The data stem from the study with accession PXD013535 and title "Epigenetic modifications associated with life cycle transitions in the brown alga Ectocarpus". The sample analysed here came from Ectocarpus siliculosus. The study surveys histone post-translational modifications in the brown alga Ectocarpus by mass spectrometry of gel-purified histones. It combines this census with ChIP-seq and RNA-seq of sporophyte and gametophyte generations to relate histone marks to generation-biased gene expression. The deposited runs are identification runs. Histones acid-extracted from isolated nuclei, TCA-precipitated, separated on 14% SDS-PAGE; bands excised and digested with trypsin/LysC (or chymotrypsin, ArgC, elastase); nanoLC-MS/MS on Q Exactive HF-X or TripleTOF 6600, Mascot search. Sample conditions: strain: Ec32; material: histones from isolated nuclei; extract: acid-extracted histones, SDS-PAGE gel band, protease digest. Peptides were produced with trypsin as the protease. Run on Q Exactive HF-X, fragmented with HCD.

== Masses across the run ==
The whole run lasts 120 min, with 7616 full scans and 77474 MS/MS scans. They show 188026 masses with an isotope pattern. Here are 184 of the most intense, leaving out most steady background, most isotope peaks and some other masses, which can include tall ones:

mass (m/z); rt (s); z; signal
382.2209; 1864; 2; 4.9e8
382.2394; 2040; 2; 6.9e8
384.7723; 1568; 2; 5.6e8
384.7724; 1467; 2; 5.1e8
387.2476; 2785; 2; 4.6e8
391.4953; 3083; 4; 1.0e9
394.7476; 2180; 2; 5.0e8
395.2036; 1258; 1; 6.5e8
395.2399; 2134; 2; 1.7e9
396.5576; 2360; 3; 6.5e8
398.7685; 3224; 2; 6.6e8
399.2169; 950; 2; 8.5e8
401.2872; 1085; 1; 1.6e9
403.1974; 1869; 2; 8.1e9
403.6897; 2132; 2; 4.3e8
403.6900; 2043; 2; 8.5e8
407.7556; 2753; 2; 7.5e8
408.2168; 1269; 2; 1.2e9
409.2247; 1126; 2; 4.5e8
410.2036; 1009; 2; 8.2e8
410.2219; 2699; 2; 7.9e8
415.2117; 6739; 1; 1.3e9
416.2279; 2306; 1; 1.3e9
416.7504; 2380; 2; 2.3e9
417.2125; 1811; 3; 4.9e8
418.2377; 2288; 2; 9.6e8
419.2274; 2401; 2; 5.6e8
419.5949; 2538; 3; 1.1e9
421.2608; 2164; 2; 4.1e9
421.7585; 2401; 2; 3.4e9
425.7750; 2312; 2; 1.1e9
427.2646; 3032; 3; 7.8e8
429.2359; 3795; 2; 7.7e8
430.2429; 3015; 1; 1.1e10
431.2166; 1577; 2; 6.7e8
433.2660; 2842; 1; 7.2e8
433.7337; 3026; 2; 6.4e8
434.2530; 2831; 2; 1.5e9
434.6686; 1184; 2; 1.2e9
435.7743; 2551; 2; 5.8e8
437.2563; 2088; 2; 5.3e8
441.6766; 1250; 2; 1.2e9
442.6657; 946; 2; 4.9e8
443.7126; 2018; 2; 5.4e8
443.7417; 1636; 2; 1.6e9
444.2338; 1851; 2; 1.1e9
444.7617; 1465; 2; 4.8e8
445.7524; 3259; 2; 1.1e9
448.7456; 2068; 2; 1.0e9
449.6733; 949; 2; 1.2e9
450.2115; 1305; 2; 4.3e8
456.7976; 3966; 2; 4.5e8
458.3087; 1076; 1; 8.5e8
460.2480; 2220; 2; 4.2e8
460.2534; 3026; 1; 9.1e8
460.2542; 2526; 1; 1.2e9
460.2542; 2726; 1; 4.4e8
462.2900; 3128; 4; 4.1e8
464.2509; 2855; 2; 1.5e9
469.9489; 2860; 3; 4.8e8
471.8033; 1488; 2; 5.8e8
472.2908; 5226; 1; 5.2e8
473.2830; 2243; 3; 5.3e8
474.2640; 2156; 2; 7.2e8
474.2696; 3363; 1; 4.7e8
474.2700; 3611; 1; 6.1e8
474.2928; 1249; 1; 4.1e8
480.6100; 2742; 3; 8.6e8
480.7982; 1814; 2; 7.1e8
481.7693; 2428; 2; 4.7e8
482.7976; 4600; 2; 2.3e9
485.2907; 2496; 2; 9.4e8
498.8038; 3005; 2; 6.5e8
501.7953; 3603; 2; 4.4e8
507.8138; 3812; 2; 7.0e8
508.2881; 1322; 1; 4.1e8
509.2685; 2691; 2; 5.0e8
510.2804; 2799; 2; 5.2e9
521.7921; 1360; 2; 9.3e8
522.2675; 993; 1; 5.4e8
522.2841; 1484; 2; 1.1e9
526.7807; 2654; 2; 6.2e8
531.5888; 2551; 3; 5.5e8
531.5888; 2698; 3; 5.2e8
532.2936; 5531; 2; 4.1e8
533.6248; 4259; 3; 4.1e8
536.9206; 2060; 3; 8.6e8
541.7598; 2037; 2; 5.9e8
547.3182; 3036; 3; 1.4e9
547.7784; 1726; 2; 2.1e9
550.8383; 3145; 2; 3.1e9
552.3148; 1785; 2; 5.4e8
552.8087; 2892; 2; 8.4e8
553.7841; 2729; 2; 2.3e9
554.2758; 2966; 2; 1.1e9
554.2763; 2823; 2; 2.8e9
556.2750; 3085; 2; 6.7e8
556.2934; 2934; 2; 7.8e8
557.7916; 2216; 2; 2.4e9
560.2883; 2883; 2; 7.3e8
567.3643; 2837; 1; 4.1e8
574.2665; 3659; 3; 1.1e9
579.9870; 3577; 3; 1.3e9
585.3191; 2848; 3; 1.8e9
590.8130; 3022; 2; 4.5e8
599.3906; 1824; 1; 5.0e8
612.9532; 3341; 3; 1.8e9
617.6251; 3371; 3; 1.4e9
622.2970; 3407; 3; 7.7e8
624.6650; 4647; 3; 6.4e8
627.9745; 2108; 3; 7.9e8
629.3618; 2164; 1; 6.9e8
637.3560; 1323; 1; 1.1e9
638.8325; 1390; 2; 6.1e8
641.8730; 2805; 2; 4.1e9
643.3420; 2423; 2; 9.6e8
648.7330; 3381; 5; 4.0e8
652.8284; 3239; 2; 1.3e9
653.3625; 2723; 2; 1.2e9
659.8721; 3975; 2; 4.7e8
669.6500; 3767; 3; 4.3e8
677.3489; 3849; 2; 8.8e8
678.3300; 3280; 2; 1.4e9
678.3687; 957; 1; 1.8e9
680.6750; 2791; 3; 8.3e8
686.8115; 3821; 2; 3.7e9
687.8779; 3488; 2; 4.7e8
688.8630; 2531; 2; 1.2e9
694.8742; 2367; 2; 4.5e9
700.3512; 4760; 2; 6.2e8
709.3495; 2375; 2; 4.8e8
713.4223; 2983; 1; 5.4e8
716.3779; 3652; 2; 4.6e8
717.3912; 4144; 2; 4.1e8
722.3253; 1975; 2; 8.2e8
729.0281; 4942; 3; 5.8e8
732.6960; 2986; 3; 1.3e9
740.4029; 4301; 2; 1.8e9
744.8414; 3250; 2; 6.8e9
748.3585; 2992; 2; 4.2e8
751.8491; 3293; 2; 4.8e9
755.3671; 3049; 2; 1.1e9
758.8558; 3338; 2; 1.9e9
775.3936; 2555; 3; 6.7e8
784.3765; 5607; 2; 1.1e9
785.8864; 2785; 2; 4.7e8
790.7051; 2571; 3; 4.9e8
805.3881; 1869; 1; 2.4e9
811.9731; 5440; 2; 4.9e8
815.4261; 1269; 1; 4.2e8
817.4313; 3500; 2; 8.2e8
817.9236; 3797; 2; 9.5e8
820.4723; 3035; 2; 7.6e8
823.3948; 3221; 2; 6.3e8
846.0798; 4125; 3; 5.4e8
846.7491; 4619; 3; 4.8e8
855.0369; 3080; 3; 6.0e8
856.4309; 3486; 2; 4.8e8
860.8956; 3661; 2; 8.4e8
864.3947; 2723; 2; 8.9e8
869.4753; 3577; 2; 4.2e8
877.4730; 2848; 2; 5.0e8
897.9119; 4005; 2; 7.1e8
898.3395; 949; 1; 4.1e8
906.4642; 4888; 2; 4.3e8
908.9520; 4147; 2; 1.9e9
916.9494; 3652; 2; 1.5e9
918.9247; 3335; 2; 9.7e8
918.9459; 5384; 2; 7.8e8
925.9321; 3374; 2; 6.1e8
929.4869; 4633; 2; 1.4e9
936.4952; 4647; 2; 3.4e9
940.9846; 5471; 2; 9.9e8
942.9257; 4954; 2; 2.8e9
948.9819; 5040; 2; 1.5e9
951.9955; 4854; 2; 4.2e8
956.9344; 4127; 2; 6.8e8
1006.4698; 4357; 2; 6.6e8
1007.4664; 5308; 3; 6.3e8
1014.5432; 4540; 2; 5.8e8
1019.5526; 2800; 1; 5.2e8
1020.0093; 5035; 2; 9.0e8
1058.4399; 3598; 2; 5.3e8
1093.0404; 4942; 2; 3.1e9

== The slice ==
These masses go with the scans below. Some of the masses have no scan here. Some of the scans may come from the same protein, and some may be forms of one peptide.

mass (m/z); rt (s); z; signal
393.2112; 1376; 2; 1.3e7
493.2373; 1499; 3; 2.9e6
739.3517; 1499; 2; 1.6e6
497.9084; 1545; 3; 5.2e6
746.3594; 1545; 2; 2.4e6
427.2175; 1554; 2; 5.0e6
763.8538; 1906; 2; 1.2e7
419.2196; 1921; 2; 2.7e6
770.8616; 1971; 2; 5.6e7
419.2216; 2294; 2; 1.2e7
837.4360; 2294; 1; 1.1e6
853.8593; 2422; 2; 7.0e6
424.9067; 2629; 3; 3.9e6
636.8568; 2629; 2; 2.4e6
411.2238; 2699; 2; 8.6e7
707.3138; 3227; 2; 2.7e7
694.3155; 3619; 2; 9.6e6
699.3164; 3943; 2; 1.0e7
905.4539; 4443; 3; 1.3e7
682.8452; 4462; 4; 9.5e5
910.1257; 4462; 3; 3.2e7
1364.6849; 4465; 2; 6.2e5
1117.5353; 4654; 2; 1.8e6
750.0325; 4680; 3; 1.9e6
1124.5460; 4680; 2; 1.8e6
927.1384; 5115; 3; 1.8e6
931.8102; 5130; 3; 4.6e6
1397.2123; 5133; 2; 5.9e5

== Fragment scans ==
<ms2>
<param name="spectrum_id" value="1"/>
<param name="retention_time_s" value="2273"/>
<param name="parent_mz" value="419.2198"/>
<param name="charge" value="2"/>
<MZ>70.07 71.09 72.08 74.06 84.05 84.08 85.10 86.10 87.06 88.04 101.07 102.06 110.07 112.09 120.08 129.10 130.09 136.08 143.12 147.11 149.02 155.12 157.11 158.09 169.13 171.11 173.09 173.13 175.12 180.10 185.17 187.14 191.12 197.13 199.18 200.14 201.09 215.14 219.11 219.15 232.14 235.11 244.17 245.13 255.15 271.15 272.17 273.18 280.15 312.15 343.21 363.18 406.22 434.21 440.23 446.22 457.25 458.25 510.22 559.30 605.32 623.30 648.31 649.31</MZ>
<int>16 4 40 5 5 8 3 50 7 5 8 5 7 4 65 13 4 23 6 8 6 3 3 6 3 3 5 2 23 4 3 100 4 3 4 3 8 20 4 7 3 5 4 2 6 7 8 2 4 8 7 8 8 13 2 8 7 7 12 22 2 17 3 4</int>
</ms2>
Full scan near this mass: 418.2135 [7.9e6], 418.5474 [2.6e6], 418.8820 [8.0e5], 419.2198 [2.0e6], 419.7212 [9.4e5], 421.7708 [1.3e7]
Assigned peaks: y1 +R at 175.12, y2 +G at 232.14, y3 +M at 363.18, y4 +M(ox) at 510.22, y5 +I at 623.30, y5²⁺ at 312.15, b2 +TI at 215.14, y1-H2O at 157.11, y1-NH3 at 158.09, y4-CH4SO at 446.22, y5-CH4SO at 559.30, y5-CH4SO²⁺ at 280.15, b2-H2O at 197.13, b4-H2O at 457.25, a1 at 74.06, a2 at 187.14, imm(L/I) at 86.10, imm(R-NH3) at 112.09
Plausible peptides:
* TIIM(ox)MGR (98%)
Source protein: EF2, translation elongation factor 2 (EF2, D7FZQ6)

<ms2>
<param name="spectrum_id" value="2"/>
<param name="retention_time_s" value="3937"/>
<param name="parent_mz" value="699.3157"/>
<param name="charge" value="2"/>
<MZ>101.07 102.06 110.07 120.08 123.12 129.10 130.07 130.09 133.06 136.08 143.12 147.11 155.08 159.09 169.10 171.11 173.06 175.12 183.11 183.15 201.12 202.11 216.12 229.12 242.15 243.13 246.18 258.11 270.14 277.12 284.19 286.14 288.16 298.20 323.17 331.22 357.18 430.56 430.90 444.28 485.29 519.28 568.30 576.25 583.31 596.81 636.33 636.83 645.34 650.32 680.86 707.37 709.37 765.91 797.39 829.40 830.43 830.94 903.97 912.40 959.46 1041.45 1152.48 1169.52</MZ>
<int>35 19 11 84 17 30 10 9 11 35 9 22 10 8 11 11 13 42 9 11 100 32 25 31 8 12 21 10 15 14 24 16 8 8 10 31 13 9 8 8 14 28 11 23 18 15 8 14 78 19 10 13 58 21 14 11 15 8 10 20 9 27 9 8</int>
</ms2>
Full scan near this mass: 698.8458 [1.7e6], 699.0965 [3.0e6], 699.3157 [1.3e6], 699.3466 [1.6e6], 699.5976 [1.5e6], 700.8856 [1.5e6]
Assigned peaks: y1 +K at 147.11, y2 +V at 246.18, y5 +GTD at 519.28, y6 +M at 650.32, y7 +F at 797.39, y9 +ED at 1041.45, y10 +Q at 1169.52, b2 +DL at 229.12, b3 +Q at 357.18, y1-H2O at 129.10, y1-NH3 at 130.09, y10-NH3 at 1152.48, y10-H2O²⁺ at 576.25, a2 at 201.12, imm(Q) at 101.07, imm(E) at 102.06, imm(F) at 120.08
Plausible peptides:
* DLQEDFMGTDVK (99%)
Source protein: EF2, translation elongation factor 2 (EF2, D7FZQ6)

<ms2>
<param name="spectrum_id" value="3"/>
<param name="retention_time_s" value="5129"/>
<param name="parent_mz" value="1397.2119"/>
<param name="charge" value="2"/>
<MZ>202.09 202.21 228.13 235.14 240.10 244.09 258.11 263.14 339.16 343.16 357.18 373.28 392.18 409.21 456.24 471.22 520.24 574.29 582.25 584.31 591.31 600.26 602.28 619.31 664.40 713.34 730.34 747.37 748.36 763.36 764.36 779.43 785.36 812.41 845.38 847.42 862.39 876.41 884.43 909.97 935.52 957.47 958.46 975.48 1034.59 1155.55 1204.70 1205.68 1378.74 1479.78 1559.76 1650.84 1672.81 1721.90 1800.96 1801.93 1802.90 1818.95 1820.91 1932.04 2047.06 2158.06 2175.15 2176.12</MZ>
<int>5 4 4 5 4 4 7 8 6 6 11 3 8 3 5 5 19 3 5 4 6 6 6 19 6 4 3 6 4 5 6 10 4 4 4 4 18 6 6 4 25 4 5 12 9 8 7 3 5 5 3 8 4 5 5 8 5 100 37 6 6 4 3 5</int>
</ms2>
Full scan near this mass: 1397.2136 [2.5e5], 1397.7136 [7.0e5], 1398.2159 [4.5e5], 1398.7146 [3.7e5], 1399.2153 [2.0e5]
Assigned peaks: y3 +LLK at 373.28, y5 +QY at 664.40, y6 +D at 779.43, y8 +GV at 935.52, y9 +V at 1034.59, y11 +GL at 1204.70, y12 +C(pam) at 1378.74, y13 +T at 1479.78, y15 +GN at 1650.84, y16 +A at 1721.90, y17 +P at 1818.95, y17²⁺ at 909.97, y18 +I at 1932.04, y19 +D at 2047.06, b2 +YV at 263.14, b3 +E at 392.18, b4 +Q at 520.24, b5 +V at 619.31, b6 +Q at 747.37, b7 +D at 862.39, b8 +I at 975.48, y17-NH3 at 1801.93, y20-NH3 at 2158.06, b5-NH3 at 602.28, b6-NH3 at 730.34, b7-NH3 at 845.38, b8-H2O at 957.47, b8-NH3 at 958.46, a2 at 235.14, a5 at 591.31, int(QV) at 228.13, int(EQ-H2O) at 240.10, int(QD) at 244.09, int(EQ) at 258.11, int(VEQ-H2O) at 339.16, int(VQD) at 343.16, int(VEQ) at 357.18, int(VEQV) at 456.24, int(QVQD) at 471.22
Plausible peptides:
* YVEQVQDIPAGNTC(pam)GLVGVDQYLLK (90%)
Source protein: EF2, translation elongation factor 2 (EF2, D7FZQ6)

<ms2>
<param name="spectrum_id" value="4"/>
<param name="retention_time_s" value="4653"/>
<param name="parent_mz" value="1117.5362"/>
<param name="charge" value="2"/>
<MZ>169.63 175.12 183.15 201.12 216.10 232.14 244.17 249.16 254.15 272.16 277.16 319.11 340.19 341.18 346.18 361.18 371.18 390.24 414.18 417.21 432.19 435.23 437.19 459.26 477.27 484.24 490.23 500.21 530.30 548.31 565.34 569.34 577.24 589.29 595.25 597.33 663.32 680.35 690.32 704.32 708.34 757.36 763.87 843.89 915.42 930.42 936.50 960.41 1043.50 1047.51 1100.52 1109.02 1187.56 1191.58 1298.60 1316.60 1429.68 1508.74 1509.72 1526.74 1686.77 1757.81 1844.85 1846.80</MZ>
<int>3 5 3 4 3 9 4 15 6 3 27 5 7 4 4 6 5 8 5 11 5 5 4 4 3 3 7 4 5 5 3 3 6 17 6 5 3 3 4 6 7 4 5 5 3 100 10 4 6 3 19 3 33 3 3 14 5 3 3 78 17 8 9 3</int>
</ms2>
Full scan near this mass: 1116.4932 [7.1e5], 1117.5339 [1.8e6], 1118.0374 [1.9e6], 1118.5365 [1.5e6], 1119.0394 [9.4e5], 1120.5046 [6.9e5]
Assigned peaks: y1 +R at 175.12, y2 +G at 232.14, y3 +E at 361.18, y4 +E at 490.23, y5 +V at 589.29, y6 +D at 704.32, y8 +PE at 930.42, y9 +I at 1043.50, y10 +G at 1100.52, y11 +S at 1187.56, y12 +E at 1316.60, y13 +L at 1429.68, y14 +P at 1526.74, y14²⁺ at 763.87, y15 +C(cam) at 1686.77, y15²⁺ at 843.89, y16 +A at 1757.81, y17 +S at 1844.85, b2 +LY at 277.16, b3 +L at 390.24, b4 +S at 477.27, b5 +A at 548.31, b6 +C(cam) at 708.34, b9 +PLE at 1047.51, b11 +SG at 1191.58, y12-H2O at 1298.60, y14-NH3 at 1509.72, b4-H2O at 459.26, b5-H2O at 530.30, b6-H2O at 690.32, a2 at 249.16, a6 at 680.35, precursor-NH3²⁺ at 1109.02, int(LS) at 201.12, int(LSA-H2O) at 254.15, int(LSA) at 272.16, int(SAC(cam)) at 319.11, int(PLE) at 340.19, int(C(cam)PL) at 371.18, int(LSAC(cam)) at 432.19, int(YLSA) at 435.23, int(PLESG) at 484.24
Plausible peptides:
* LYLSAC(cam)PLESGIPEDVEEGR (99%)
Source protein: EF2, translation elongation factor 2 (EF2, D7FZQ6)

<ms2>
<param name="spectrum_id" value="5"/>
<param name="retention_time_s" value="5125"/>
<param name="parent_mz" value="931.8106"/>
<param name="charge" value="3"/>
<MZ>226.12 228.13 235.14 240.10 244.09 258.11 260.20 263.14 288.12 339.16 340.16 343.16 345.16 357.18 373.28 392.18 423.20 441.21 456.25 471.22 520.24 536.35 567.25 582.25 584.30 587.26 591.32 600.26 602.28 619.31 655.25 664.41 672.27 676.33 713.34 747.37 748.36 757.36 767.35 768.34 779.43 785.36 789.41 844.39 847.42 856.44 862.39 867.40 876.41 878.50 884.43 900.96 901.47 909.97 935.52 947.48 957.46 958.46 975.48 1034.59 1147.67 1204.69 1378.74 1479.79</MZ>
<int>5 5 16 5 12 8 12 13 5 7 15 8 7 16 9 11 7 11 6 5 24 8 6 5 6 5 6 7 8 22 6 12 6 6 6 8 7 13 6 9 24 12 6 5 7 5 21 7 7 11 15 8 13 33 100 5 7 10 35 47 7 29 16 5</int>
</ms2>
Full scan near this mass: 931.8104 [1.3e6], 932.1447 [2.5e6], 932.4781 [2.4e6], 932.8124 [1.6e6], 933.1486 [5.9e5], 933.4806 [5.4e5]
Same neutral mass as scan 3, in a different charge state and at about the same time. Shared peaks include that scan's y5, y6, y8, y9, y11, y12, y13 and y17²⁺.
Assigned peaks: y2 +LK at 260.20, y3 +L at 373.28, y4 +Y at 536.35, y5 +Q at 664.41, y6 +D at 779.43, y7 +V at 878.50, y8 +G at 935.52, y9 +V at 1034.59, y10 +L at 1147.67, y11 +G at 1204.69, y12 +C(pam) at 1378.74, y13 +T at 1479.79, y17²⁺ at 909.97, b2 +YV at 263.14, b3 +E at 392.18, b4 +Q at 520.24, b5 +V at 619.31, b6 +Q at 747.37, b7 +D at 862.39, b8 +I at 975.48, y17-H2O²⁺ at 900.96, y17-NH3²⁺ at 901.47, b5-NH3 at 602.28, b7-H2O at 844.39, b8-H2O at 957.46, b8-NH3 at 958.46, a2 at 235.14, a5 at 591.32, a8 at 947.48, int(PAG) at 226.12, int(QV) at 228.13, int(EQ-H2O) at 240.10, int(QD) at 244.09, int(EQ) at 258.11, int(VEQ-H2O) at 339.16, int(PAGN) at 340.16, int(VQD) at 343.16, int(C(pam)GL) at 345.16, int(VEQ) at 357.18, int(PAGNT) at 441.21, int(VEQV) at 456.25, int(QVQD) at 471.22
Plausible peptides:
* YVEQVQDIPAGNTC(pam)GLVGVDQYLLK (90%)
Source protein: EF2, translation elongation factor 2 (EF2, D7FZQ6)

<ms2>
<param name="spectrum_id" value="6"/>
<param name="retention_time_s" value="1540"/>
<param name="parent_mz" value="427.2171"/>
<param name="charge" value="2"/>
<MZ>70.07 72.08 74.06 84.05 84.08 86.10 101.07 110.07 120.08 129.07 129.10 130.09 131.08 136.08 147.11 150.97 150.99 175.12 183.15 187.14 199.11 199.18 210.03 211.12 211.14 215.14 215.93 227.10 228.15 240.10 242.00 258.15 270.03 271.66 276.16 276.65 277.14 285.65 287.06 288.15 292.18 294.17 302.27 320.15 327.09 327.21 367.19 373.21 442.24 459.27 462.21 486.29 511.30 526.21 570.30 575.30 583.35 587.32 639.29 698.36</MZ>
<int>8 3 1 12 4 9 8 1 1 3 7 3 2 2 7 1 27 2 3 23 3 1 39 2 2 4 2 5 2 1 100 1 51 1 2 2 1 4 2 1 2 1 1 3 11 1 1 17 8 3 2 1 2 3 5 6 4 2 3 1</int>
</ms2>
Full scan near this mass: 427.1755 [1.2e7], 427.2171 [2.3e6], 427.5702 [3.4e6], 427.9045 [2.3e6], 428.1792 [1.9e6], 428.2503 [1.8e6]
Against scan 1, the neutral mass is about 15.99 Da heavier. Recurring here: scan 1's b2 and y1. Shifted by that mass, divided by the ion's charge: scan 1's y4 to 526.21, y5 to 639.29, y5²⁺ to 320.15.
Assigned peaks: y1 +R at 175.12, y4 +M(ox)M(ox)G at 526.21, y5 +I at 639.29, y5²⁺ at 320.15, b2 +TI at 215.14, y4-CH4SO at 462.21, y5-CH4SO at 575.30, y5-CH4SO²⁺ at 288.15, a1 at 74.06, a2 at 187.14, imm(L/I) at 86.10
Plausible peptides:
* TIIM(ox)M(ox)GR (85%)
Source protein: EF2, translation elongation factor 2 (EF2, D7FZQ6)
Probable second peptide in the scan: ARVDQQPLPEK, 3+, precursor 427.57. Ions: y1 at 147.11, b2 at 228.15, y2 at 276.16, b3 at 327.21, y3 at 373.21, b4 at 442.24, y4 at 486.29, b5 at 570.30, y5 at 583.35, b6 at 698.36

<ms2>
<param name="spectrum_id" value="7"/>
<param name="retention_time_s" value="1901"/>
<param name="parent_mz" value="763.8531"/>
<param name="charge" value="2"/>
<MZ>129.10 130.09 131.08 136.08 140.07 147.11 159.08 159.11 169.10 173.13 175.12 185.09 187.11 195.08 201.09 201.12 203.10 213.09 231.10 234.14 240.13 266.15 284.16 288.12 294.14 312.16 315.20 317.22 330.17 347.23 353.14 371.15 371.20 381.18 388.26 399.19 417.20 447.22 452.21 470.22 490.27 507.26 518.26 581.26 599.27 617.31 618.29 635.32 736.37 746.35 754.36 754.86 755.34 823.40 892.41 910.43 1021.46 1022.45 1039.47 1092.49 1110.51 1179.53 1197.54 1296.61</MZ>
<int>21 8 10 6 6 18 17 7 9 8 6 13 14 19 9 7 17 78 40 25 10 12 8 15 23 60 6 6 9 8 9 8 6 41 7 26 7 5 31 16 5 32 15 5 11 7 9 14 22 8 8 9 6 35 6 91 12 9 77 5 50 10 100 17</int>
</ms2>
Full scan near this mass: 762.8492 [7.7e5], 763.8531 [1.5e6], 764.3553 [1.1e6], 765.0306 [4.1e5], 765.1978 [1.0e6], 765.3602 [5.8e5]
Assigned peaks: y1 +K at 147.11, y2 +S at 234.14, y3 +L at 347.23, y4 +C(cam) at 507.26, y5 +Q at 635.32, y6 +T at 736.37, y7 +S at 823.40, y8 +S at 910.43, y9 +E at 1039.47, y10 +A at 1110.51, y11 +S at 1197.54, y12 +V at 1296.61, b2 +ET at 231.10, b3 +V at 330.17, y1-H2O at 129.10, y1-NH3 at 130.09, y5-NH3 at 618.29, y8-H2O at 892.41, y9-H2O at 1021.46, y9-NH3 at 1022.45, y10-H2O at 1092.49, y11-H2O at 1179.53, b2-H2O at 213.09, b3-H2O at 312.16, b4-H2O at 399.19, b5-H2O at 470.22, a2 at 203.10, precursor-NH3²⁺ at 755.34, int(SA-CO) at 131.08, int(SA) at 159.08, int(VS-CO) at 159.11, int(VS-H2O) at 169.10, int(TV-CO) at 173.13, int(VS) at 187.11, int(AE) at 201.09, int(TV) at 201.12, int(SAE) at 288.12
Plausible peptides:
* ETVSAESSTQC(cam)LSK (99%)
Source protein: EF2, translation elongation factor 2 (EF2, D7FZQ6)

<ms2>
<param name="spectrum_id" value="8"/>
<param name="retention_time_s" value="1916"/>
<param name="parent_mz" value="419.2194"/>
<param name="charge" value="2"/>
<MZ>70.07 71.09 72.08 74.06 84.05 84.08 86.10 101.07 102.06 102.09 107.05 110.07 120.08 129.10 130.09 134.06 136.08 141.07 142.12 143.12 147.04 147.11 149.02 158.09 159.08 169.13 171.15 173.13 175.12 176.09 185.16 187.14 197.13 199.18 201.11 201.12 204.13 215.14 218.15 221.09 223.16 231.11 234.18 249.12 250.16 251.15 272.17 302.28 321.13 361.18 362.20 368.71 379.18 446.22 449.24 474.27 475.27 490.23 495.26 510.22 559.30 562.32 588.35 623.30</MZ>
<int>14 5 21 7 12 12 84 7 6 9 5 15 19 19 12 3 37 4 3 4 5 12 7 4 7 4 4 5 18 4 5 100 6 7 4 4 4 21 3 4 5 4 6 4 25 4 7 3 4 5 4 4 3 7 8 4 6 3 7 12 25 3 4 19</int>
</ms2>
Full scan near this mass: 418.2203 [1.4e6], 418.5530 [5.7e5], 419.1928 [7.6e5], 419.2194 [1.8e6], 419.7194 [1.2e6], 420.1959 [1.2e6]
The same precursor as scan 1, but 6 min earlier. A modification may sit on another residue here, which would move the fragments between the two sites. Recurring here: that scan's b2, y1, y4 and y5.
Assigned peaks: y1 +R at 175.12, y3 +M(ox)G at 379.18, y4 +M at 510.22, y5 +I at 623.30, b2 +TI at 215.14, y1-NH3 at 158.09, y4-CH4SO at 446.22, y5-CH4SO at 559.30, b2-H2O at 197.13, a1 at 74.06, a2 at 187.14, imm(L/I) at 86.10
Plausible peptides:
* TIIMM(ox)GR (90%)
* TIIM(ox)MGR (10%)
The peaks do not settle the modification site.
Source protein: EF2, translation elongation factor 2 (EF2, D7FZQ6)

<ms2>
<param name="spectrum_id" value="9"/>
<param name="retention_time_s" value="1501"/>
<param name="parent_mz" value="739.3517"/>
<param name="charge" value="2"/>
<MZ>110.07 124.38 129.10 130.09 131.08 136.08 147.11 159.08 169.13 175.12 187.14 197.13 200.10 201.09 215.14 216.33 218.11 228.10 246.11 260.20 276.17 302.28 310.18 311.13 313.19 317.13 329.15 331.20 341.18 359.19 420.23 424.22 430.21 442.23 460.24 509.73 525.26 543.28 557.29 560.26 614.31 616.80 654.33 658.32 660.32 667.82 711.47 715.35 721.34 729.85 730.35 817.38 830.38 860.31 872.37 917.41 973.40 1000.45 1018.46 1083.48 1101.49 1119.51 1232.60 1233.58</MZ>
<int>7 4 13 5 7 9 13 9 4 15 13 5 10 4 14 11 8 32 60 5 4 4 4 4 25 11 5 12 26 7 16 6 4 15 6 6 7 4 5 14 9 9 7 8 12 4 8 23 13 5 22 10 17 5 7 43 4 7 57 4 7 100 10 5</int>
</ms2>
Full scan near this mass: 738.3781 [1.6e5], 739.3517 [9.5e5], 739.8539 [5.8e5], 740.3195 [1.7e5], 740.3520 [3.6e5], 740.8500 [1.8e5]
Assigned peaks: y1 +K at 147.11, y2 +I at 260.20, y3 +C(cam) at 420.23, y4 +H at 557.29, y5 +G at 614.31, y6 +T at 715.35, y7 +D at 830.38, y8 +S at 917.41, y9 +T at 1018.46, y9²⁺ at 509.73, y10 +T at 1119.51, y10²⁺ at 560.26, y11 +I at 1232.60, y11²⁺ at 616.80, b3 +SGT at 246.11, b4 +I at 359.19, b5 +T at 460.24, y1-H2O at 129.10, y1-NH3 at 130.09, y9-H2O at 1000.45, y10-H2O at 1101.49, y12-H2O²⁺ at 658.32, b3-H2O at 228.10, b4-H2O at 341.18, b5-H2O at 442.23, b6-H2O at 543.28, a3 at 218.11, a4 at 331.20, precursor-H2O²⁺ at 730.35, int(GT-CO) at 131.08, int(GT) at 159.08, int(TI-CO) at 187.14, int(TI-H2O) at 197.13, int(TI) at 215.14, imm(H) at 110.07
Plausible peptides:
* SGTITTSDTGHC(cam)IK (99%)
Source protein: EF2, translation elongation factor 2 (EF2, D7FZQ6)

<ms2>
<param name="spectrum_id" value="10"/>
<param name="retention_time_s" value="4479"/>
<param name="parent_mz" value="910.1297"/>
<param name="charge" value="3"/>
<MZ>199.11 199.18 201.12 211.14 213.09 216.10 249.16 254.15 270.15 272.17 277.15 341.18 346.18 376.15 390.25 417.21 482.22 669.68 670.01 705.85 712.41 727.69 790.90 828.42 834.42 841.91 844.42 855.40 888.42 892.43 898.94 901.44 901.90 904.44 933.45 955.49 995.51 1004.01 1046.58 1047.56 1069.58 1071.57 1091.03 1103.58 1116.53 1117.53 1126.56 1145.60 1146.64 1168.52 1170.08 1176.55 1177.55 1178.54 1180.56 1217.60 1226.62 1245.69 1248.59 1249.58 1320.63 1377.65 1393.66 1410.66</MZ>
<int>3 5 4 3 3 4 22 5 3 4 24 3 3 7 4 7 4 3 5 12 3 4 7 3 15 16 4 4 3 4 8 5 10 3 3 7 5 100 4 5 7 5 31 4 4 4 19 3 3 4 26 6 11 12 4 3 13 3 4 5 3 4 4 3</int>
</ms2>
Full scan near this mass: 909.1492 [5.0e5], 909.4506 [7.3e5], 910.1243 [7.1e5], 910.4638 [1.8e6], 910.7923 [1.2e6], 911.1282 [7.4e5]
Compared with scan 4, this peptide measures about 494.31 Da heavier. Recurring here: that scan's b2 and b3. Shifted by that mass, divided by the ion's charge: scan 4's y15²⁺ to 1091.03 (y19²⁺ here).
Assigned peaks: y2 +PR at 272.17, y6 at 712.41, y9 +VEE at 1069.58, y12²⁺ +PED at 705.85, y14²⁺ +GI at 790.90, y15²⁺ +S at 834.42, y16²⁺ +E at 898.94, y17²⁺ +L at 955.49, y18²⁺ +P at 1004.01, y19²⁺ +C(pam) at 1091.03, y20²⁺ +A at 1126.56, y21²⁺ +S at 1170.08, y22²⁺ +L at 1226.62, b2 +LY at 277.15, b3 +L at 390.25, y12-NH3 at 1393.66, y18-NH3²⁺ at 995.51, y20-H2O²⁺ at 1117.53, y22-H2O²⁺ at 1217.60, a2 at 249.16, precursor-NH3³⁺ at 904.44, int(LS) at 201.12, int(PL) at 211.14
Plausible peptides:
* LYLSAC(pam)PLESGIPEDVEEGRLNPR (90%)
Source protein: EF2, translation elongation factor 2 (EF2, D7FZQ6)

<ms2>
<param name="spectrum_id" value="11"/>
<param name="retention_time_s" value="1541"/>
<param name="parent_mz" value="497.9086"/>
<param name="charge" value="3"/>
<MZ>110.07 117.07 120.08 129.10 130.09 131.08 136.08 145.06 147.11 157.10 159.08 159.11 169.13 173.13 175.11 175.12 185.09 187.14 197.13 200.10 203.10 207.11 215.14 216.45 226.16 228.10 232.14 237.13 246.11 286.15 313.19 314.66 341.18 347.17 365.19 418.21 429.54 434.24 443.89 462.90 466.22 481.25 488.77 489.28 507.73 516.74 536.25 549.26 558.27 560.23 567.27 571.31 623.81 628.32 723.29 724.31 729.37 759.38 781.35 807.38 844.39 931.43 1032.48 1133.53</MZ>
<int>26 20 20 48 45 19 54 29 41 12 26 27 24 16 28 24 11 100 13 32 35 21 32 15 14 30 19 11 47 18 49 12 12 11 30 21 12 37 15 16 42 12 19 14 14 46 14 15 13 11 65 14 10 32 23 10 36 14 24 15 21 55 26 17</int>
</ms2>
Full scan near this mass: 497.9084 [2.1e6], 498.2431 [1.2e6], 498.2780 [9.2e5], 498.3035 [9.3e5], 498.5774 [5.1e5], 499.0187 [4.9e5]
Compared with scan 9, the neutral mass is about 14.02 Da heavier. The peaks in common include that scan's b3 and y1. Shifted by that mass: that scan's y3 to 434.24, y4 to 571.31, y5 to 628.32, y6 to 729.37, y7 to 844.39.
Assigned peaks: y1 +K at 147.11, y3 +C(pam)I at 434.24, y4 +H at 571.31, y4²⁺ at 286.15, y5 +G at 628.32, y5²⁺ at 314.66, y6 +T at 729.37, y6²⁺ at 365.19, y7 +D at 844.39, y8 +S at 931.43, y8²⁺ at 466.22, y9 +T at 1032.48, y9²⁺ at 516.74, y10 +T at 1133.53, y10²⁺ at 567.27, y11²⁺ +I at 623.81, b2 +SG at 145.06, b3 +T at 246.11, y1-H2O at 129.10, y1-NH3 at 130.09, y9-H2O²⁺ at 507.73, y10-H2O²⁺ at 558.27, b3-H2O at 228.10, b4-H2O at 341.18, a2 at 117.07, int(GT-CO) at 131.08, int(GT) at 159.08, int(TT-CO) at 175.11, int(TT-H2O) at 185.09, int(TI-CO) at 187.14, int(TI-H2O) at 197.13, int(TT) at 203.10, int(TI) at 215.14, imm(H) at 110.07
Plausible peptides:
* SGTITTSDTGHC(pam)IK (75%)
Source protein: EF2, translation elongation factor 2 (EF2, D7FZQ6), if the peptide is right

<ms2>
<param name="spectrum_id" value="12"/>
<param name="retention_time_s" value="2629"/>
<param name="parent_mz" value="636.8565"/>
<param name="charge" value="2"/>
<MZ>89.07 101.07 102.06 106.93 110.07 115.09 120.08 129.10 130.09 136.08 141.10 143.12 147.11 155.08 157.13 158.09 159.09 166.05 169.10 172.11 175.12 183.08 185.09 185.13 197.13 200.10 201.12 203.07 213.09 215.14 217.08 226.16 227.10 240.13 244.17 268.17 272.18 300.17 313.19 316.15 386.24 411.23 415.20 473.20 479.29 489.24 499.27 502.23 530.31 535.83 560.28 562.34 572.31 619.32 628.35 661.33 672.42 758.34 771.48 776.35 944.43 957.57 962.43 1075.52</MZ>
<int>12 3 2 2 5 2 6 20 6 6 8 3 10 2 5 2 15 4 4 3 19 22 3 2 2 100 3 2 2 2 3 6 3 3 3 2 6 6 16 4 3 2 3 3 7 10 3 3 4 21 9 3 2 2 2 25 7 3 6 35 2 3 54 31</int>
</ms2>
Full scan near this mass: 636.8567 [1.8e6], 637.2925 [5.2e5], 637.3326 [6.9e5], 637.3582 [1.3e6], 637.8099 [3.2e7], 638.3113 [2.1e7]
Assigned peaks: y1 +R at 175.12, y4 +NIQ at 530.31, y5 +K(me) at 672.42, y6 +V at 771.48, y6²⁺ at 386.24, y7 +W at 957.57, y7²⁺ at 479.29, y8²⁺ +L at 535.83, b2 +SD at 203.07, b3 +L at 316.15, b4 +W at 502.23, y1-NH3 at 158.09, precursor-NH3²⁺ at 628.35, imm(Q) at 101.07, imm(W) at 159.09
Plausible peptides:
* SDLWVK(me)NIQR (90%)
Source protein: EF2, translation elongation factor 2 (EF2, D7FZQ6)

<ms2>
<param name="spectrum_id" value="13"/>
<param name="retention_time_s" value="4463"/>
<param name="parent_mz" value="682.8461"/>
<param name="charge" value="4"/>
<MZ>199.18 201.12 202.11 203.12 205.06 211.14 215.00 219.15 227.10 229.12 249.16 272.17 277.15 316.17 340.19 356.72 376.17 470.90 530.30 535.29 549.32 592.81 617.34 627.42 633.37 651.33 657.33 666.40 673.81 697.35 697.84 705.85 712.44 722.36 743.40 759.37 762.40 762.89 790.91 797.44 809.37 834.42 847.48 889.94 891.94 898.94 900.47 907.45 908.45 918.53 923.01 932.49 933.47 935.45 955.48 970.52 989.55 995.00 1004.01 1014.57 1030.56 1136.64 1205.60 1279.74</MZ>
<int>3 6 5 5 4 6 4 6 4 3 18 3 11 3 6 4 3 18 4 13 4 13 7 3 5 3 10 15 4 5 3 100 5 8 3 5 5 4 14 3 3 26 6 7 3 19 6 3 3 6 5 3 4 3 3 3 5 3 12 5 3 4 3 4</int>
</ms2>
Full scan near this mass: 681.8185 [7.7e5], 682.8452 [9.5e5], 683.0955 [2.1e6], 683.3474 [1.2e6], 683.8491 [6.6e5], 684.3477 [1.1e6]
Same neutral mass as scan 10, at another charge and at about the same time. Shared peaks include scan 10's b2, y2, y12²⁺, y14²⁺, y15²⁺, y16²⁺, y17²⁺ and y18²⁺.
Assigned peaks: y2 +PR at 272.17, y6²⁺ at 356.72, y9²⁺ +VEE at 535.29, y10²⁺ +D at 592.81, y11²⁺ +E at 657.33, y12²⁺ +P at 705.85, y12³⁺ at 470.90, y13²⁺ +I at 762.40, y14²⁺ +G at 790.91, y15²⁺ +S at 834.42, y16²⁺ +E at 898.94, y17²⁺ +L at 955.48, y18²⁺ +P at 1004.01, b2 +LY at 277.15, b6 at 722.36, b8 +PL at 932.49, y12-NH3²⁺ at 697.35, y16-H2O²⁺ at 889.94, y18-H2O²⁺ at 995.00, b5-H2O at 530.30, a2 at 249.16, int(LS) at 201.12, int(PL) at 211.14, int(PE) at 227.10, int(VE) at 229.12, int(PLE) at 340.19
Plausible peptides:
* LYLSAC(pam)PLESGIPEDVEEGRLNPR (70%)
Source protein: EF2, translation elongation factor 2 (EF2, D7FZQ6), if the peptide is right

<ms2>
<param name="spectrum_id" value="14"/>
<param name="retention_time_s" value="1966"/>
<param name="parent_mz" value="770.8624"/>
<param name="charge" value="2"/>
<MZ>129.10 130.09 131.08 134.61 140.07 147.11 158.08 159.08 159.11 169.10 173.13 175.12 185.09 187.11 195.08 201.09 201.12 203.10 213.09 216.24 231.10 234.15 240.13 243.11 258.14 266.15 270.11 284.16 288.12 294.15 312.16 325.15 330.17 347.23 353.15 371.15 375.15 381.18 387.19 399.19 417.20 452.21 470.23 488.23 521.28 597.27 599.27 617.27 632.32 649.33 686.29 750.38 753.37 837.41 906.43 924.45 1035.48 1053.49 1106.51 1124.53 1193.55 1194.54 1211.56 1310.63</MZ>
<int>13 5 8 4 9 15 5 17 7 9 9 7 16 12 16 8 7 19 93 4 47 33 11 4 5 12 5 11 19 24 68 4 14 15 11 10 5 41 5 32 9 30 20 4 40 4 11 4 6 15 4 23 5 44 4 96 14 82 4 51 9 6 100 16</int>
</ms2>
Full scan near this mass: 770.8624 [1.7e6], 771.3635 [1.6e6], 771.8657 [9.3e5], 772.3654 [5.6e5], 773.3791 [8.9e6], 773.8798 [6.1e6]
Against scan 7, the neutral mass is about 14.02 Da heavier. Shared peaks include that scan's b2, b3, y1, y2 and y3. Moved by the same mass: that scan's y4 to 521.28, y5 to 649.33, y6 to 750.38, y7 to 837.41, y8 to 924.45.
Assigned peaks: y1 +K at 147.11, y2 +S at 234.15, y3 +L at 347.23, y4 +C(pam) at 521.28, y5 +Q at 649.33, y6 +T at 750.38, y7 +S at 837.41, y8 +S at 924.45, y9 +E at 1053.49, y10 +A at 1124.53, y11 +S at 1211.56, y12 +V at 1310.63, b2 +ET at 231.10, b3 +V at 330.17, b5 +SA at 488.23, b6 +E at 617.27, y1-H2O at 129.10, y1-NH3 at 130.09, y9-H2O at 1035.48, y10-H2O at 1106.51, y11-H2O at 1193.55, y11-NH3 at 1194.54, y11-H2O²⁺ at 597.27, b2-H2O at 213.09, b3-H2O at 312.16, b4-H2O at 399.19, b5-H2O at 470.23, b6-H2O at 599.27, b7-H2O at 686.29, a2 at 203.10, int(SA-CO) at 131.08, int(SA) at 159.08, int(VS-CO) at 159.11, int(VS-H2O) at 169.10, int(TV-CO) at 173.13, int(VS) at 187.11, int(AE) at 201.09, int(TV) at 201.12, int(VSA-H2O) at 240.13, int(VSA) at 258.14, int(SAE-H2O) at 270.11, int(SAE) at 288.12, int(SAES) at 375.15
Plausible peptides:
* ETVSAESSTQC(pam)LSK (90%)
Source protein: EF2, translation elongation factor 2 (EF2, D7FZQ6)

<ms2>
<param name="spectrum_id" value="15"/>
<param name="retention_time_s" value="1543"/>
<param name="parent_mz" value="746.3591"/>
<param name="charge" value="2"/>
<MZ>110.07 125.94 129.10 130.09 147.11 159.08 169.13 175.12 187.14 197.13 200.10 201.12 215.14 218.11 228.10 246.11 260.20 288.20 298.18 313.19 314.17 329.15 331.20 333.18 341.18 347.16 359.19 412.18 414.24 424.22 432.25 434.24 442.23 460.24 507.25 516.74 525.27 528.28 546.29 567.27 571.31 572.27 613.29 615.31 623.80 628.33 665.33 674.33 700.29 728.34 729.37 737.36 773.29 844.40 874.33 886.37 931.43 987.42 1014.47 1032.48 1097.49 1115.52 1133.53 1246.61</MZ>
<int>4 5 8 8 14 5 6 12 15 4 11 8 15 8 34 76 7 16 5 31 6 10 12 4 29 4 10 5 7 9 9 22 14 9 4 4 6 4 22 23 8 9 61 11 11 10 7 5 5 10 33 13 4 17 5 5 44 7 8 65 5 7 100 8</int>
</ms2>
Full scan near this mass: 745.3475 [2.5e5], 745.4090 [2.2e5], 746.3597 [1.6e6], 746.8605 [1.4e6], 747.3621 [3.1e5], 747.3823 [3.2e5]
Against scan 9, this peptide measures about 14.01 Da heavier. Shared peaks include scan 9's b3, b4, b5, y1 and y2. Moved by the same mass: that scan's y3 to 434.24, y4 to 571.31, y5 to 628.33, y6 to 729.37, y7 to 844.40.
Assigned peaks: y1 +K at 147.11, y2 +I at 260.20, y3 +C(pam) at 434.24, y4 +H at 571.31, y5 +G at 628.33, y6 +T at 729.37, y7 +D at 844.40, y8 +S at 931.43, y9 +T at 1032.48, y9²⁺ at 516.74, y10 +T at 1133.53, y10²⁺ at 567.27, y11 +I at 1246.61, y11²⁺ at 623.80, y12²⁺ +T at 674.33, b3 +SGT at 246.11, b4 +I at 359.19, b5 +T at 460.24, y1-H2O at 129.10, y1-NH3 at 130.09, y9-H2O at 1014.47, y10-H2O at 1115.52, y12-H2O²⁺ at 665.33, b3-H2O at 228.10, b4-H2O at 341.18, b5-H2O at 442.23, a3 at 218.11, a4 at 331.20, a5 at 432.25, precursor-H2O²⁺ at 737.36, int(GT) at 159.08, int(TI-CO) at 187.14, int(TI-H2O) at 197.13, int(TI) at 215.14, imm(H) at 110.07
Plausible peptides:
* SGTITTSDTGHC(pam)IK (90%)
Source protein: EF2, translation elongation factor 2 (EF2, D7FZQ6)

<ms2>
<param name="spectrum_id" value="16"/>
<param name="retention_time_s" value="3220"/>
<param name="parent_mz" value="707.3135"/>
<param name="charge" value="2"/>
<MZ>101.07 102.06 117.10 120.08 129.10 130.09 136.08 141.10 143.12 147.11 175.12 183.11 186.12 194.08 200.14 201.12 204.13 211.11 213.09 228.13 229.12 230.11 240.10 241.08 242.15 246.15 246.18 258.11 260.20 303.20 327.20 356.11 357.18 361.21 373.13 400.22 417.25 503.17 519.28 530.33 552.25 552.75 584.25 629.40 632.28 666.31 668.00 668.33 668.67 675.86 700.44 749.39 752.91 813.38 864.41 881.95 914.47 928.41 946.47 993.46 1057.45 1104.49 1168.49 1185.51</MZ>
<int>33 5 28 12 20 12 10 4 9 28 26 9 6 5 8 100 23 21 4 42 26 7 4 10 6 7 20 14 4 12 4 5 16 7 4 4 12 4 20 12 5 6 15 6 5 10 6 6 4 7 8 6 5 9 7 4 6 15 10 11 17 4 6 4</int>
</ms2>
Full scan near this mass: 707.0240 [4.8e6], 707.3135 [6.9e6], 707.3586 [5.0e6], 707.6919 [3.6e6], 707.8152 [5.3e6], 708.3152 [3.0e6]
Against scan 2, this peptide measures about 16.00 Da heavier. The peaks in common include scan 2's b2, b3, y1, y2 and y5. Moved by the same mass: that scan's y6 to 666.31, y7 to 813.38, y9 to 1057.45, y10 to 1185.51.
Assigned peaks: y1 +K at 147.11, y2 +V at 246.18, y3 +D at 361.21, y5 +GT at 519.28, y6 +M(ox) at 666.31, y7 +F at 813.38, y8 +D at 928.41, y9 +E at 1057.45, y10 +Q at 1185.51, b2 +DL at 229.12, b3 +Q at 357.18, y1-H2O at 129.10, y1-NH3 at 130.09, y7-CH4SO at 749.39, y8-CH4SO at 864.41, y9-CH4SO at 993.46, y10-NH3 at 1168.49, y10-H2O²⁺ at 584.25, b2-H2O at 211.11, a2 at 201.12, int(QE-CO) at 230.11, int(QE-H2O) at 240.10, int(LQ) at 242.15, int(QE) at 258.11, int(QED) at 373.13, imm(Q) at 101.07, imm(E) at 102.06, imm(F) at 120.08
Plausible peptides:
* DLQEDFM(ox)GTDVK (99%)
Source protein: EF2, translation elongation factor 2 (EF2, D7FZQ6)

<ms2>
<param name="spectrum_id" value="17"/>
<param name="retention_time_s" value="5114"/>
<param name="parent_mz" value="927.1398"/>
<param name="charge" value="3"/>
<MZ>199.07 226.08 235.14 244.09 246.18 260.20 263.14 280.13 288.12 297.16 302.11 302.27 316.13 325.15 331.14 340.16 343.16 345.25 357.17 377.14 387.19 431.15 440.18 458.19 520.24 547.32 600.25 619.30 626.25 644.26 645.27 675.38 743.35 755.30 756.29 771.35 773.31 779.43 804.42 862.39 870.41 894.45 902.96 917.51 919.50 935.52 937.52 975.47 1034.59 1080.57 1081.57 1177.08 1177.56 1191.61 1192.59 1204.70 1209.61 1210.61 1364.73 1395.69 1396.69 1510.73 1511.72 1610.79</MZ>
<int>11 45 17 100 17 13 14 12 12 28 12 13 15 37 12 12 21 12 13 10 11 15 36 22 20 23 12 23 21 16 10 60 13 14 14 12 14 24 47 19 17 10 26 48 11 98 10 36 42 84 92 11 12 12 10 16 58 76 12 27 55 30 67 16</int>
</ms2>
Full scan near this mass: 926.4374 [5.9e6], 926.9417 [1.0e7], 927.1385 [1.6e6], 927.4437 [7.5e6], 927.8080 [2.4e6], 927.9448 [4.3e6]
Relative to scan 3, the neutral mass is about 14.01 Da lighter. The peaks in common include scan 3's b4, b5, b7, b8, y6, y8, y9 and y11. Moved by the same mass, divided by the ion's charge: that scan's y12 to 1364.73, y17²⁺ to 902.96.
Assigned peaks: y2 +LK at 260.20, y6 at 779.43, y8 +GV at 935.52, y9 +V at 1034.59, y11 +GL at 1204.70, y12 +C(cam) at 1364.73, y17²⁺ at 902.96, b2 +YV at 263.14, b4 +EQ at 520.24, b5 +V at 619.30, b7 +QD at 862.39, b8 +I at 975.47, y8-H2O at 917.51, y17-NH3²⁺ at 894.45, a2 at 235.14, int(C(cam)GL) at 331.14, int(PAGN) at 340.16, int(VQD) at 343.16, int(VEQ) at 357.17
Plausible peptides:
* YVEQVQDIPAGNTC(cam)GLVGVDQYLLK (90%)
Source protein: EF2, translation elongation factor 2 (EF2, D7FZQ6)

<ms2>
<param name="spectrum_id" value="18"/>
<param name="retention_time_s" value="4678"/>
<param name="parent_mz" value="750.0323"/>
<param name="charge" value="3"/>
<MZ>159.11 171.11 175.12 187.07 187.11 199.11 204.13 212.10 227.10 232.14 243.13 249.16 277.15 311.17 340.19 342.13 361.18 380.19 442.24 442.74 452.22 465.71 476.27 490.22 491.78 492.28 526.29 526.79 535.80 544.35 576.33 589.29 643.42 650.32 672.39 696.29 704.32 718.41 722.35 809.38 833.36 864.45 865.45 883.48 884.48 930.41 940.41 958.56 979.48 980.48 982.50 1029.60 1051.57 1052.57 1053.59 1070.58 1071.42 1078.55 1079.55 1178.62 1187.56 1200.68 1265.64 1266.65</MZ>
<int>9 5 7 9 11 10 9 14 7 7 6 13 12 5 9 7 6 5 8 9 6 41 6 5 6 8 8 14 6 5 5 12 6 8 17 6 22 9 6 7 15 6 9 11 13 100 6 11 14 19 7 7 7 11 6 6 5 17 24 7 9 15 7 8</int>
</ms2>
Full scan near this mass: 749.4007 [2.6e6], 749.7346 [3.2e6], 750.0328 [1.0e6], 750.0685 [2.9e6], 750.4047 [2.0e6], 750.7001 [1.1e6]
Compared with scan 4, this peptide measures about 14.02 Da heavier. Shared peaks include scan 4's y1, y2, y3, y4, y5, y6, y8 and y11. Moved by the same mass: that scan's b6 to 722.35.
Assigned peaks: y1 +R at 175.12, y2 +G at 232.14, y3 +E at 361.18, y4 +E at 490.22, y5 +V at 589.29, y6 +D at 704.32, y7 +E at 833.36, y8 +P at 930.41, y8²⁺ at 465.71, y11 +SGI at 1187.56, b2 +LY at 277.15, b6 at 722.35, a2 at 249.16, int(PLE) at 340.19, int(PED) at 342.13
Plausible peptides:
* LYLSAC(pam)PLESGIPEDVEEGR (70%)
Source protein: EF2, translation elongation factor 2 (EF2, D7FZQ6), if the peptide is right

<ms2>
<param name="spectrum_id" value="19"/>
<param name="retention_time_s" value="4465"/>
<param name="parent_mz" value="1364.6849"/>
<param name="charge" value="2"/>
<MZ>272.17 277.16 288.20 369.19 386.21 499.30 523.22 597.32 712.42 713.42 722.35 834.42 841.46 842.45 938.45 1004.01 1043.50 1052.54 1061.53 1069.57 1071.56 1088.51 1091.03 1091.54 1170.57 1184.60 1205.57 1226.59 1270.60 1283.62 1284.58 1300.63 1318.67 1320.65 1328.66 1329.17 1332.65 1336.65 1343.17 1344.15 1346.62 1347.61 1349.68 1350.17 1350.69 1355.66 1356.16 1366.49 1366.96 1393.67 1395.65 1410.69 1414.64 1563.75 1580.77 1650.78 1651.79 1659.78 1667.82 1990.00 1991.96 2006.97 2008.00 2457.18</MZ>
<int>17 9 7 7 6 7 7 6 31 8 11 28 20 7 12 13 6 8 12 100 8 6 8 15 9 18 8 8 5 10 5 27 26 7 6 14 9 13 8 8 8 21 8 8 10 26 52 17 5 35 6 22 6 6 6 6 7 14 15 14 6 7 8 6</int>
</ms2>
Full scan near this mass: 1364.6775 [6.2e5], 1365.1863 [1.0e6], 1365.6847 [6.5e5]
The same neutral mass as scan 10, in a different charge state and at about the same time. The peaks in common include scan 10's b2, y2, y6, y9, y15²⁺, y18²⁺ and y19²⁺.
Assigned peaks: y2 +PR at 272.17, y3 +N at 386.21, y4 +L at 499.30, y6 +GR at 712.42, y7 +E at 841.46, y9 +VE at 1069.57, y10 +D at 1184.60, y12 +PE at 1410.69, y15 +SGI at 1667.82, y15²⁺ at 834.42, y18²⁺ +PLE at 1004.01, y19²⁺ +C(pam) at 1091.03, y22²⁺ +LSA at 1226.59, b2 +LY at 277.16, b6 at 722.35, b9 +PLE at 1061.53, b11 +SG at 1205.57, b12 +I at 1318.67, b15 +PED at 1659.78, b22 at 2457.18, y3-NH3 at 369.19, y9-NH3 at 1052.54, y12-NH3 at 1393.67, y14-NH3 at 1563.75, y15-NH3 at 1650.78, y18-NH3 at 1990.00, b9-H2O at 1043.50, precursor-H2O²⁺ at 1355.66, precursor-NH3²⁺ at 1356.16, int(PLESGI) at 597.32, y15-NH3 M+1 at 1651.79
Plausible peptides:
* LYLSAC(pam)PLESGIPEDVEEGRLNPR (70%)
Source protein: EF2, translation elongation factor 2 (EF2, D7FZQ6), if the peptide is right

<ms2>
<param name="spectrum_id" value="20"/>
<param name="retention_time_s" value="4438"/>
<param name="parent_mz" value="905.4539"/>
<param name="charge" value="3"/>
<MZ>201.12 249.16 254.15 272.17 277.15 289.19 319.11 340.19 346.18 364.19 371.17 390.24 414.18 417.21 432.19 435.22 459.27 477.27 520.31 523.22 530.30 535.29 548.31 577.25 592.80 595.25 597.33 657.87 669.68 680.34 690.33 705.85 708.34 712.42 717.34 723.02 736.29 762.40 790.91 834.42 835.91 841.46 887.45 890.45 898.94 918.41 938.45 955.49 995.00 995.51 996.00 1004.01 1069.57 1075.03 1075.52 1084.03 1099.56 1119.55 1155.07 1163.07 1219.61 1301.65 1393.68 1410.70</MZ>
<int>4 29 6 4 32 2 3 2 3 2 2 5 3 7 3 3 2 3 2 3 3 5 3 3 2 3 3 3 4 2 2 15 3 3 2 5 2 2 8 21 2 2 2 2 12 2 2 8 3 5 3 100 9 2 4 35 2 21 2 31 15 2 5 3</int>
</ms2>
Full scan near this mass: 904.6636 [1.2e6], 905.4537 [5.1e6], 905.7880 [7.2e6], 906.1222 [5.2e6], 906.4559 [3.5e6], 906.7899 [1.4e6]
Against scan 10, this peptide measures about 14.03 Da lighter. The peaks in common include that scan's y6, y9, y12²⁺, y14²⁺, y15²⁺, y16²⁺, y17²⁺ and y18²⁺. Moved by the same mass, divided by the ion's charge: scan 10's y19²⁺ to 1084.03, y20²⁺ to 1119.55, y21²⁺ to 1163.07, y22²⁺ to 1219.61.
Assigned peaks: y6 at 712.42, y7 +E at 841.46, y9 +VE at 1069.57, y9²⁺ at 535.29, y10²⁺ +D at 592.80, y12 +PE at 1410.70, y12²⁺ at 705.85, y13²⁺ +I at 762.40, y14²⁺ +G at 790.91, y15²⁺ +S at 834.42, y16²⁺ +E at 898.94, y17²⁺ +L at 955.49, y18²⁺ +P at 1004.01, y19²⁺ +C(cam) at 1084.03, y20²⁺ +A at 1119.55, y21²⁺ +S at 1163.07, y22²⁺ +L at 1219.61, b2 +LY at 277.15, b3 +L at 390.24, b4 +S at 477.27, b5 +A at 548.31, b6 +C(cam) at 708.34, y12-NH3 at 1393.68, y18-H2O²⁺ at 995.00, y18-NH3²⁺ at 995.51, y19-H2O²⁺ at 1075.03, y19-NH3²⁺ at 1075.52, b5-H2O at 530.30, b6-H2O at 690.33, a2 at 249.16, a5 at 520.31, int(LS) at 201.12, int(SAC(cam)) at 319.11, int(PLE) at 340.19, int(YLS-H2O) at 346.18, int(YLS) at 364.19, int(C(cam)PL) at 371.17, int(LSAC(cam)) at 432.19, int(YLSA) at 435.22
Plausible peptides:
* LYLSAC(cam)PLESGIPEDVEEGRLNPR (99%)
Source protein: EF2, translation elongation factor 2 (EF2, D7FZQ6)

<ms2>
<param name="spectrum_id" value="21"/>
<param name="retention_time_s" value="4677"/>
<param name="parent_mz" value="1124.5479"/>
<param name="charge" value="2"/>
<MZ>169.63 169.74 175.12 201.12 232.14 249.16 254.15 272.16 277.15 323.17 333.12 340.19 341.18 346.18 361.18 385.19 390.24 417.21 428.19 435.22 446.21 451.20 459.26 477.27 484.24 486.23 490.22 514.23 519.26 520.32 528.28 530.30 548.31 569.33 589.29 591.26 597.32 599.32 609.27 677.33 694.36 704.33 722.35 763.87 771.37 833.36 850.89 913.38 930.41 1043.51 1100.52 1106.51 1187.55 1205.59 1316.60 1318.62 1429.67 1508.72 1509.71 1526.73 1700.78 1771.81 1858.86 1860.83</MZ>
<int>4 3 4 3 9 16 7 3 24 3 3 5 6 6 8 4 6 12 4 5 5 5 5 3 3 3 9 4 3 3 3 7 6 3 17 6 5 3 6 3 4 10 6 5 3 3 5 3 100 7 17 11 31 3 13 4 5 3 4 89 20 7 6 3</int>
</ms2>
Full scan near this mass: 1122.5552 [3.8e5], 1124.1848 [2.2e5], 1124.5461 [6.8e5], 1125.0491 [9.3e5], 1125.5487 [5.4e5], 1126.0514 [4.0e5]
Compared with scan 4, the neutral mass is about 14.02 Da heavier. The peaks in common include scan 4's y8, y9, y10, y11, y12, y13, y14 and y14²⁺. Moved by the same mass, divided by the ion's charge: that scan's b6 to 722.35, b11 to 1205.59, y15 to 1700.78, y15²⁺ to 850.89, y16 to 1771.81.
Assigned peaks: y1 +R at 175.12, y2 +G at 232.14, y3 +E at 361.18, y4 +E at 490.22, y5 +V at 589.29, y7 +ED at 833.36, y8 +P at 930.41, y9 +I at 1043.51, y10 +G at 1100.52, y11 +S at 1187.55, y12 +E at 1316.60, y13 +L at 1429.67, y14 +P at 1526.73, y14²⁺ at 763.87, y15 +C(pam) at 1700.78, y15²⁺ at 850.89, y16 +A at 1771.81, b2 +LY at 277.15, b3 +L at 390.24, b4 +S at 477.27, b5 +A at 548.31, b6 +C(pam) at 722.35, b11 at 1205.59, y8-NH3 at 913.38, y14-H2O at 1508.72, y14-NH3 at 1509.71, b4-H2O at 459.26, b5-H2O at 530.30, a2 at 249.16, a6 at 694.36, int(LS) at 201.12, int(LSA-H2O) at 254.15, int(LSA) at 272.16, int(SAC(pam)) at 333.12, int(PLE) at 340.19, int(C(pam)PL) at 385.19, int(YLSA) at 435.22, int(LSAC(pam)) at 446.21, int(PLESG) at 484.24, int(C(pam)PLE) at 514.23, int(PLESGI) at 597.32
Plausible peptides:
* LYLSAC(pam)PLESGIPEDVEEGR (90%)
Source protein: EF2, translation elongation factor 2 (EF2, D7FZQ6)

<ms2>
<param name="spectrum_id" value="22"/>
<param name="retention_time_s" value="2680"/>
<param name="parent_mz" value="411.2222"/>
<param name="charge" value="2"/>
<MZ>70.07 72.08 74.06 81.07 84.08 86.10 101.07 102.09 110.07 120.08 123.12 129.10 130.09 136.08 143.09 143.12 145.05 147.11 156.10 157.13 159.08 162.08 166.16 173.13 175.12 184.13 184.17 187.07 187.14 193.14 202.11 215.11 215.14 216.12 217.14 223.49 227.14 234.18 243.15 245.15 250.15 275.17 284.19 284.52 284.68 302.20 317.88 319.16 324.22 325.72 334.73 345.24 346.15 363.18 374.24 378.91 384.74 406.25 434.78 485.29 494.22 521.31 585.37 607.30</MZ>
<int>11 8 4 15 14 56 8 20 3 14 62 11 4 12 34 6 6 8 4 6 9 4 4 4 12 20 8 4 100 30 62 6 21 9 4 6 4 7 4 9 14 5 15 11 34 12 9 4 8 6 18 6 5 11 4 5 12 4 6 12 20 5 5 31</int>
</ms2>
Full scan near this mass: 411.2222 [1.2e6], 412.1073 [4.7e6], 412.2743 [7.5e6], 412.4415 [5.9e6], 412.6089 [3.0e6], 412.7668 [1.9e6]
Compared with scan 8, the neutral mass is about 15.99 Da lighter. Shared peaks include that scan's b2 and y1. Shifted by that mass: scan 8's y3 to 363.18, y4 to 494.22, y5 to 607.30.
Assigned peaks: y1 +R at 175.12, y3 +MG at 363.18, y4 +M at 494.22, y5 +I at 607.30, b2 +TI at 215.14, y2-NH3 at 215.11, y3-NH3 at 346.15, a1 at 74.06, a2 at 187.14, imm(L/I) at 86.10
Plausible peptides:
* TIIMMGR (95%)
Source protein: EF2, translation elongation factor 2 (EF2, D7FZQ6)

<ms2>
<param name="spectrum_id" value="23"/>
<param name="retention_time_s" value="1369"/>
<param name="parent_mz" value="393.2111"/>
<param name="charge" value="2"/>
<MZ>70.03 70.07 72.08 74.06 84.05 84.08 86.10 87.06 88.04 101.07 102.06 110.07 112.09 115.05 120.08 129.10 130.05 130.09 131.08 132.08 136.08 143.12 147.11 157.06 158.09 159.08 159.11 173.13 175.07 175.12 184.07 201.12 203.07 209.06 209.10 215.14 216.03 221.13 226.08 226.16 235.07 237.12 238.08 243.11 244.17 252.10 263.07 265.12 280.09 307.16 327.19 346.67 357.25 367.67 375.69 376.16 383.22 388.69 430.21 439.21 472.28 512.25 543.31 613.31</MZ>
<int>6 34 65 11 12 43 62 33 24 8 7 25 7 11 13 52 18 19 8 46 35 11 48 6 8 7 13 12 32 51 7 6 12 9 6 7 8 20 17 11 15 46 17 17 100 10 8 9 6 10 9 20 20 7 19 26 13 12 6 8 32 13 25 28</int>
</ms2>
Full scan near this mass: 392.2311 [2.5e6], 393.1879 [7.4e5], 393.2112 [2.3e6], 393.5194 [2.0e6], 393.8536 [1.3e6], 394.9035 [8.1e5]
Assigned peaks: y1 +K at 147.11, y2 +P at 244.17, y3 +L at 357.25, y4 +D at 472.28, y5 +A at 543.31, b2 +NQ at 243.11, y1-H2O at 129.10, y1-NH3 at 130.09, y2-H2O at 226.16, y6-H2O²⁺ at 327.19, b2-NH3 at 226.08, a1 at 87.06, imm(P) at 70.07, imm(Q-NH3) at 84.05, imm(K-NH3) at 84.08, imm(L/I) at 86.10, imm(D) at 88.04, imm(Q) at 101.07
Plausible peptides:
* NQADLPK (99%)
Source protein: EF2, translation elongation factor 2 (EF2, D7FZQ6)

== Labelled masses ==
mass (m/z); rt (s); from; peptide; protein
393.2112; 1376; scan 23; NQADLPK; EF2
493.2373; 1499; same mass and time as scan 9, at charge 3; SGTITTSDTGHC(cam)IK; EF2
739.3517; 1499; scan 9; SGTITTSDTGHC(cam)IK; EF2
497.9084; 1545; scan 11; SGTITTSDTGHC(pam)IK (uncertain); EF2, if the peptide is right
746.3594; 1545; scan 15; SGTITTSDTGHC(pam)IK; EF2
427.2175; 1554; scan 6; TIIM(ox)M(ox)GR; EF2
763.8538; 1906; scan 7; ETVSAESSTQC(cam)LSK; EF2
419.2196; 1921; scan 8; TIIMM(ox)GR (site uncertain); EF2
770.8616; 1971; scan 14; ETVSAESSTQC(pam)LSK; EF2
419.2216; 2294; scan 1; TIIM(ox)MGR; EF2
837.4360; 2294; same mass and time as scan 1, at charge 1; TIIM(ox)MGR; EF2
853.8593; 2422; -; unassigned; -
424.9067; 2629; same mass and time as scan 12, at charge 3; SDLWVK(me)NIQR; EF2
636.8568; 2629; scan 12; SDLWVK(me)NIQR; EF2
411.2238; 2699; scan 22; TIIMMGR; EF2
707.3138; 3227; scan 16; DLQEDFM(ox)GTDVK; EF2
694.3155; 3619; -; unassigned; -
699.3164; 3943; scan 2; DLQEDFMGTDVK; EF2
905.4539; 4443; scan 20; LYLSAC(cam)PLESGIPEDVEEGRLNPR; EF2
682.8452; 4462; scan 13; LYLSAC(pam)PLESGIPEDVEEGRLNPR (uncertain); EF2, if the peptide is right
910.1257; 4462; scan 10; LYLSAC(pam)PLESGIPEDVEEGRLNPR; EF2
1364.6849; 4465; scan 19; LYLSAC(pam)PLESGIPEDVEEGRLNPR (uncertain); EF2, if the peptide is right
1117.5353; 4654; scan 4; LYLSAC(cam)PLESGIPEDVEEGR; EF2
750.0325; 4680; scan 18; LYLSAC(pam)PLESGIPEDVEEGR (uncertain); EF2, if the peptide is right
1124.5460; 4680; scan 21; LYLSAC(pam)PLESGIPEDVEEGR; EF2
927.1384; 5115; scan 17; YVEQVQDIPAGNTC(cam)GLVGVDQYLLK; EF2
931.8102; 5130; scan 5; YVEQVQDIPAGNTC(pam)GLVGVDQYLLK; EF2
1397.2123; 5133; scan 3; YVEQVQDIPAGNTC(pam)GLVGVDQYLLK; EF2

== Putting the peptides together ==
- Scans 1, 2, 3, 4, 5, 6, 7, 8, 9, 10, 12, 14, 15, 16, 17, 20, 21, 22 and 23: 9 peptides of EF2, translation elongation factor 2 (EF2, D7FZQ6). These scans cover residues 463-518, 536-542, 583-594, 604-617 and 625-648 of its 881 residues. Scans 11, 13, 18 and 19 may belong here too.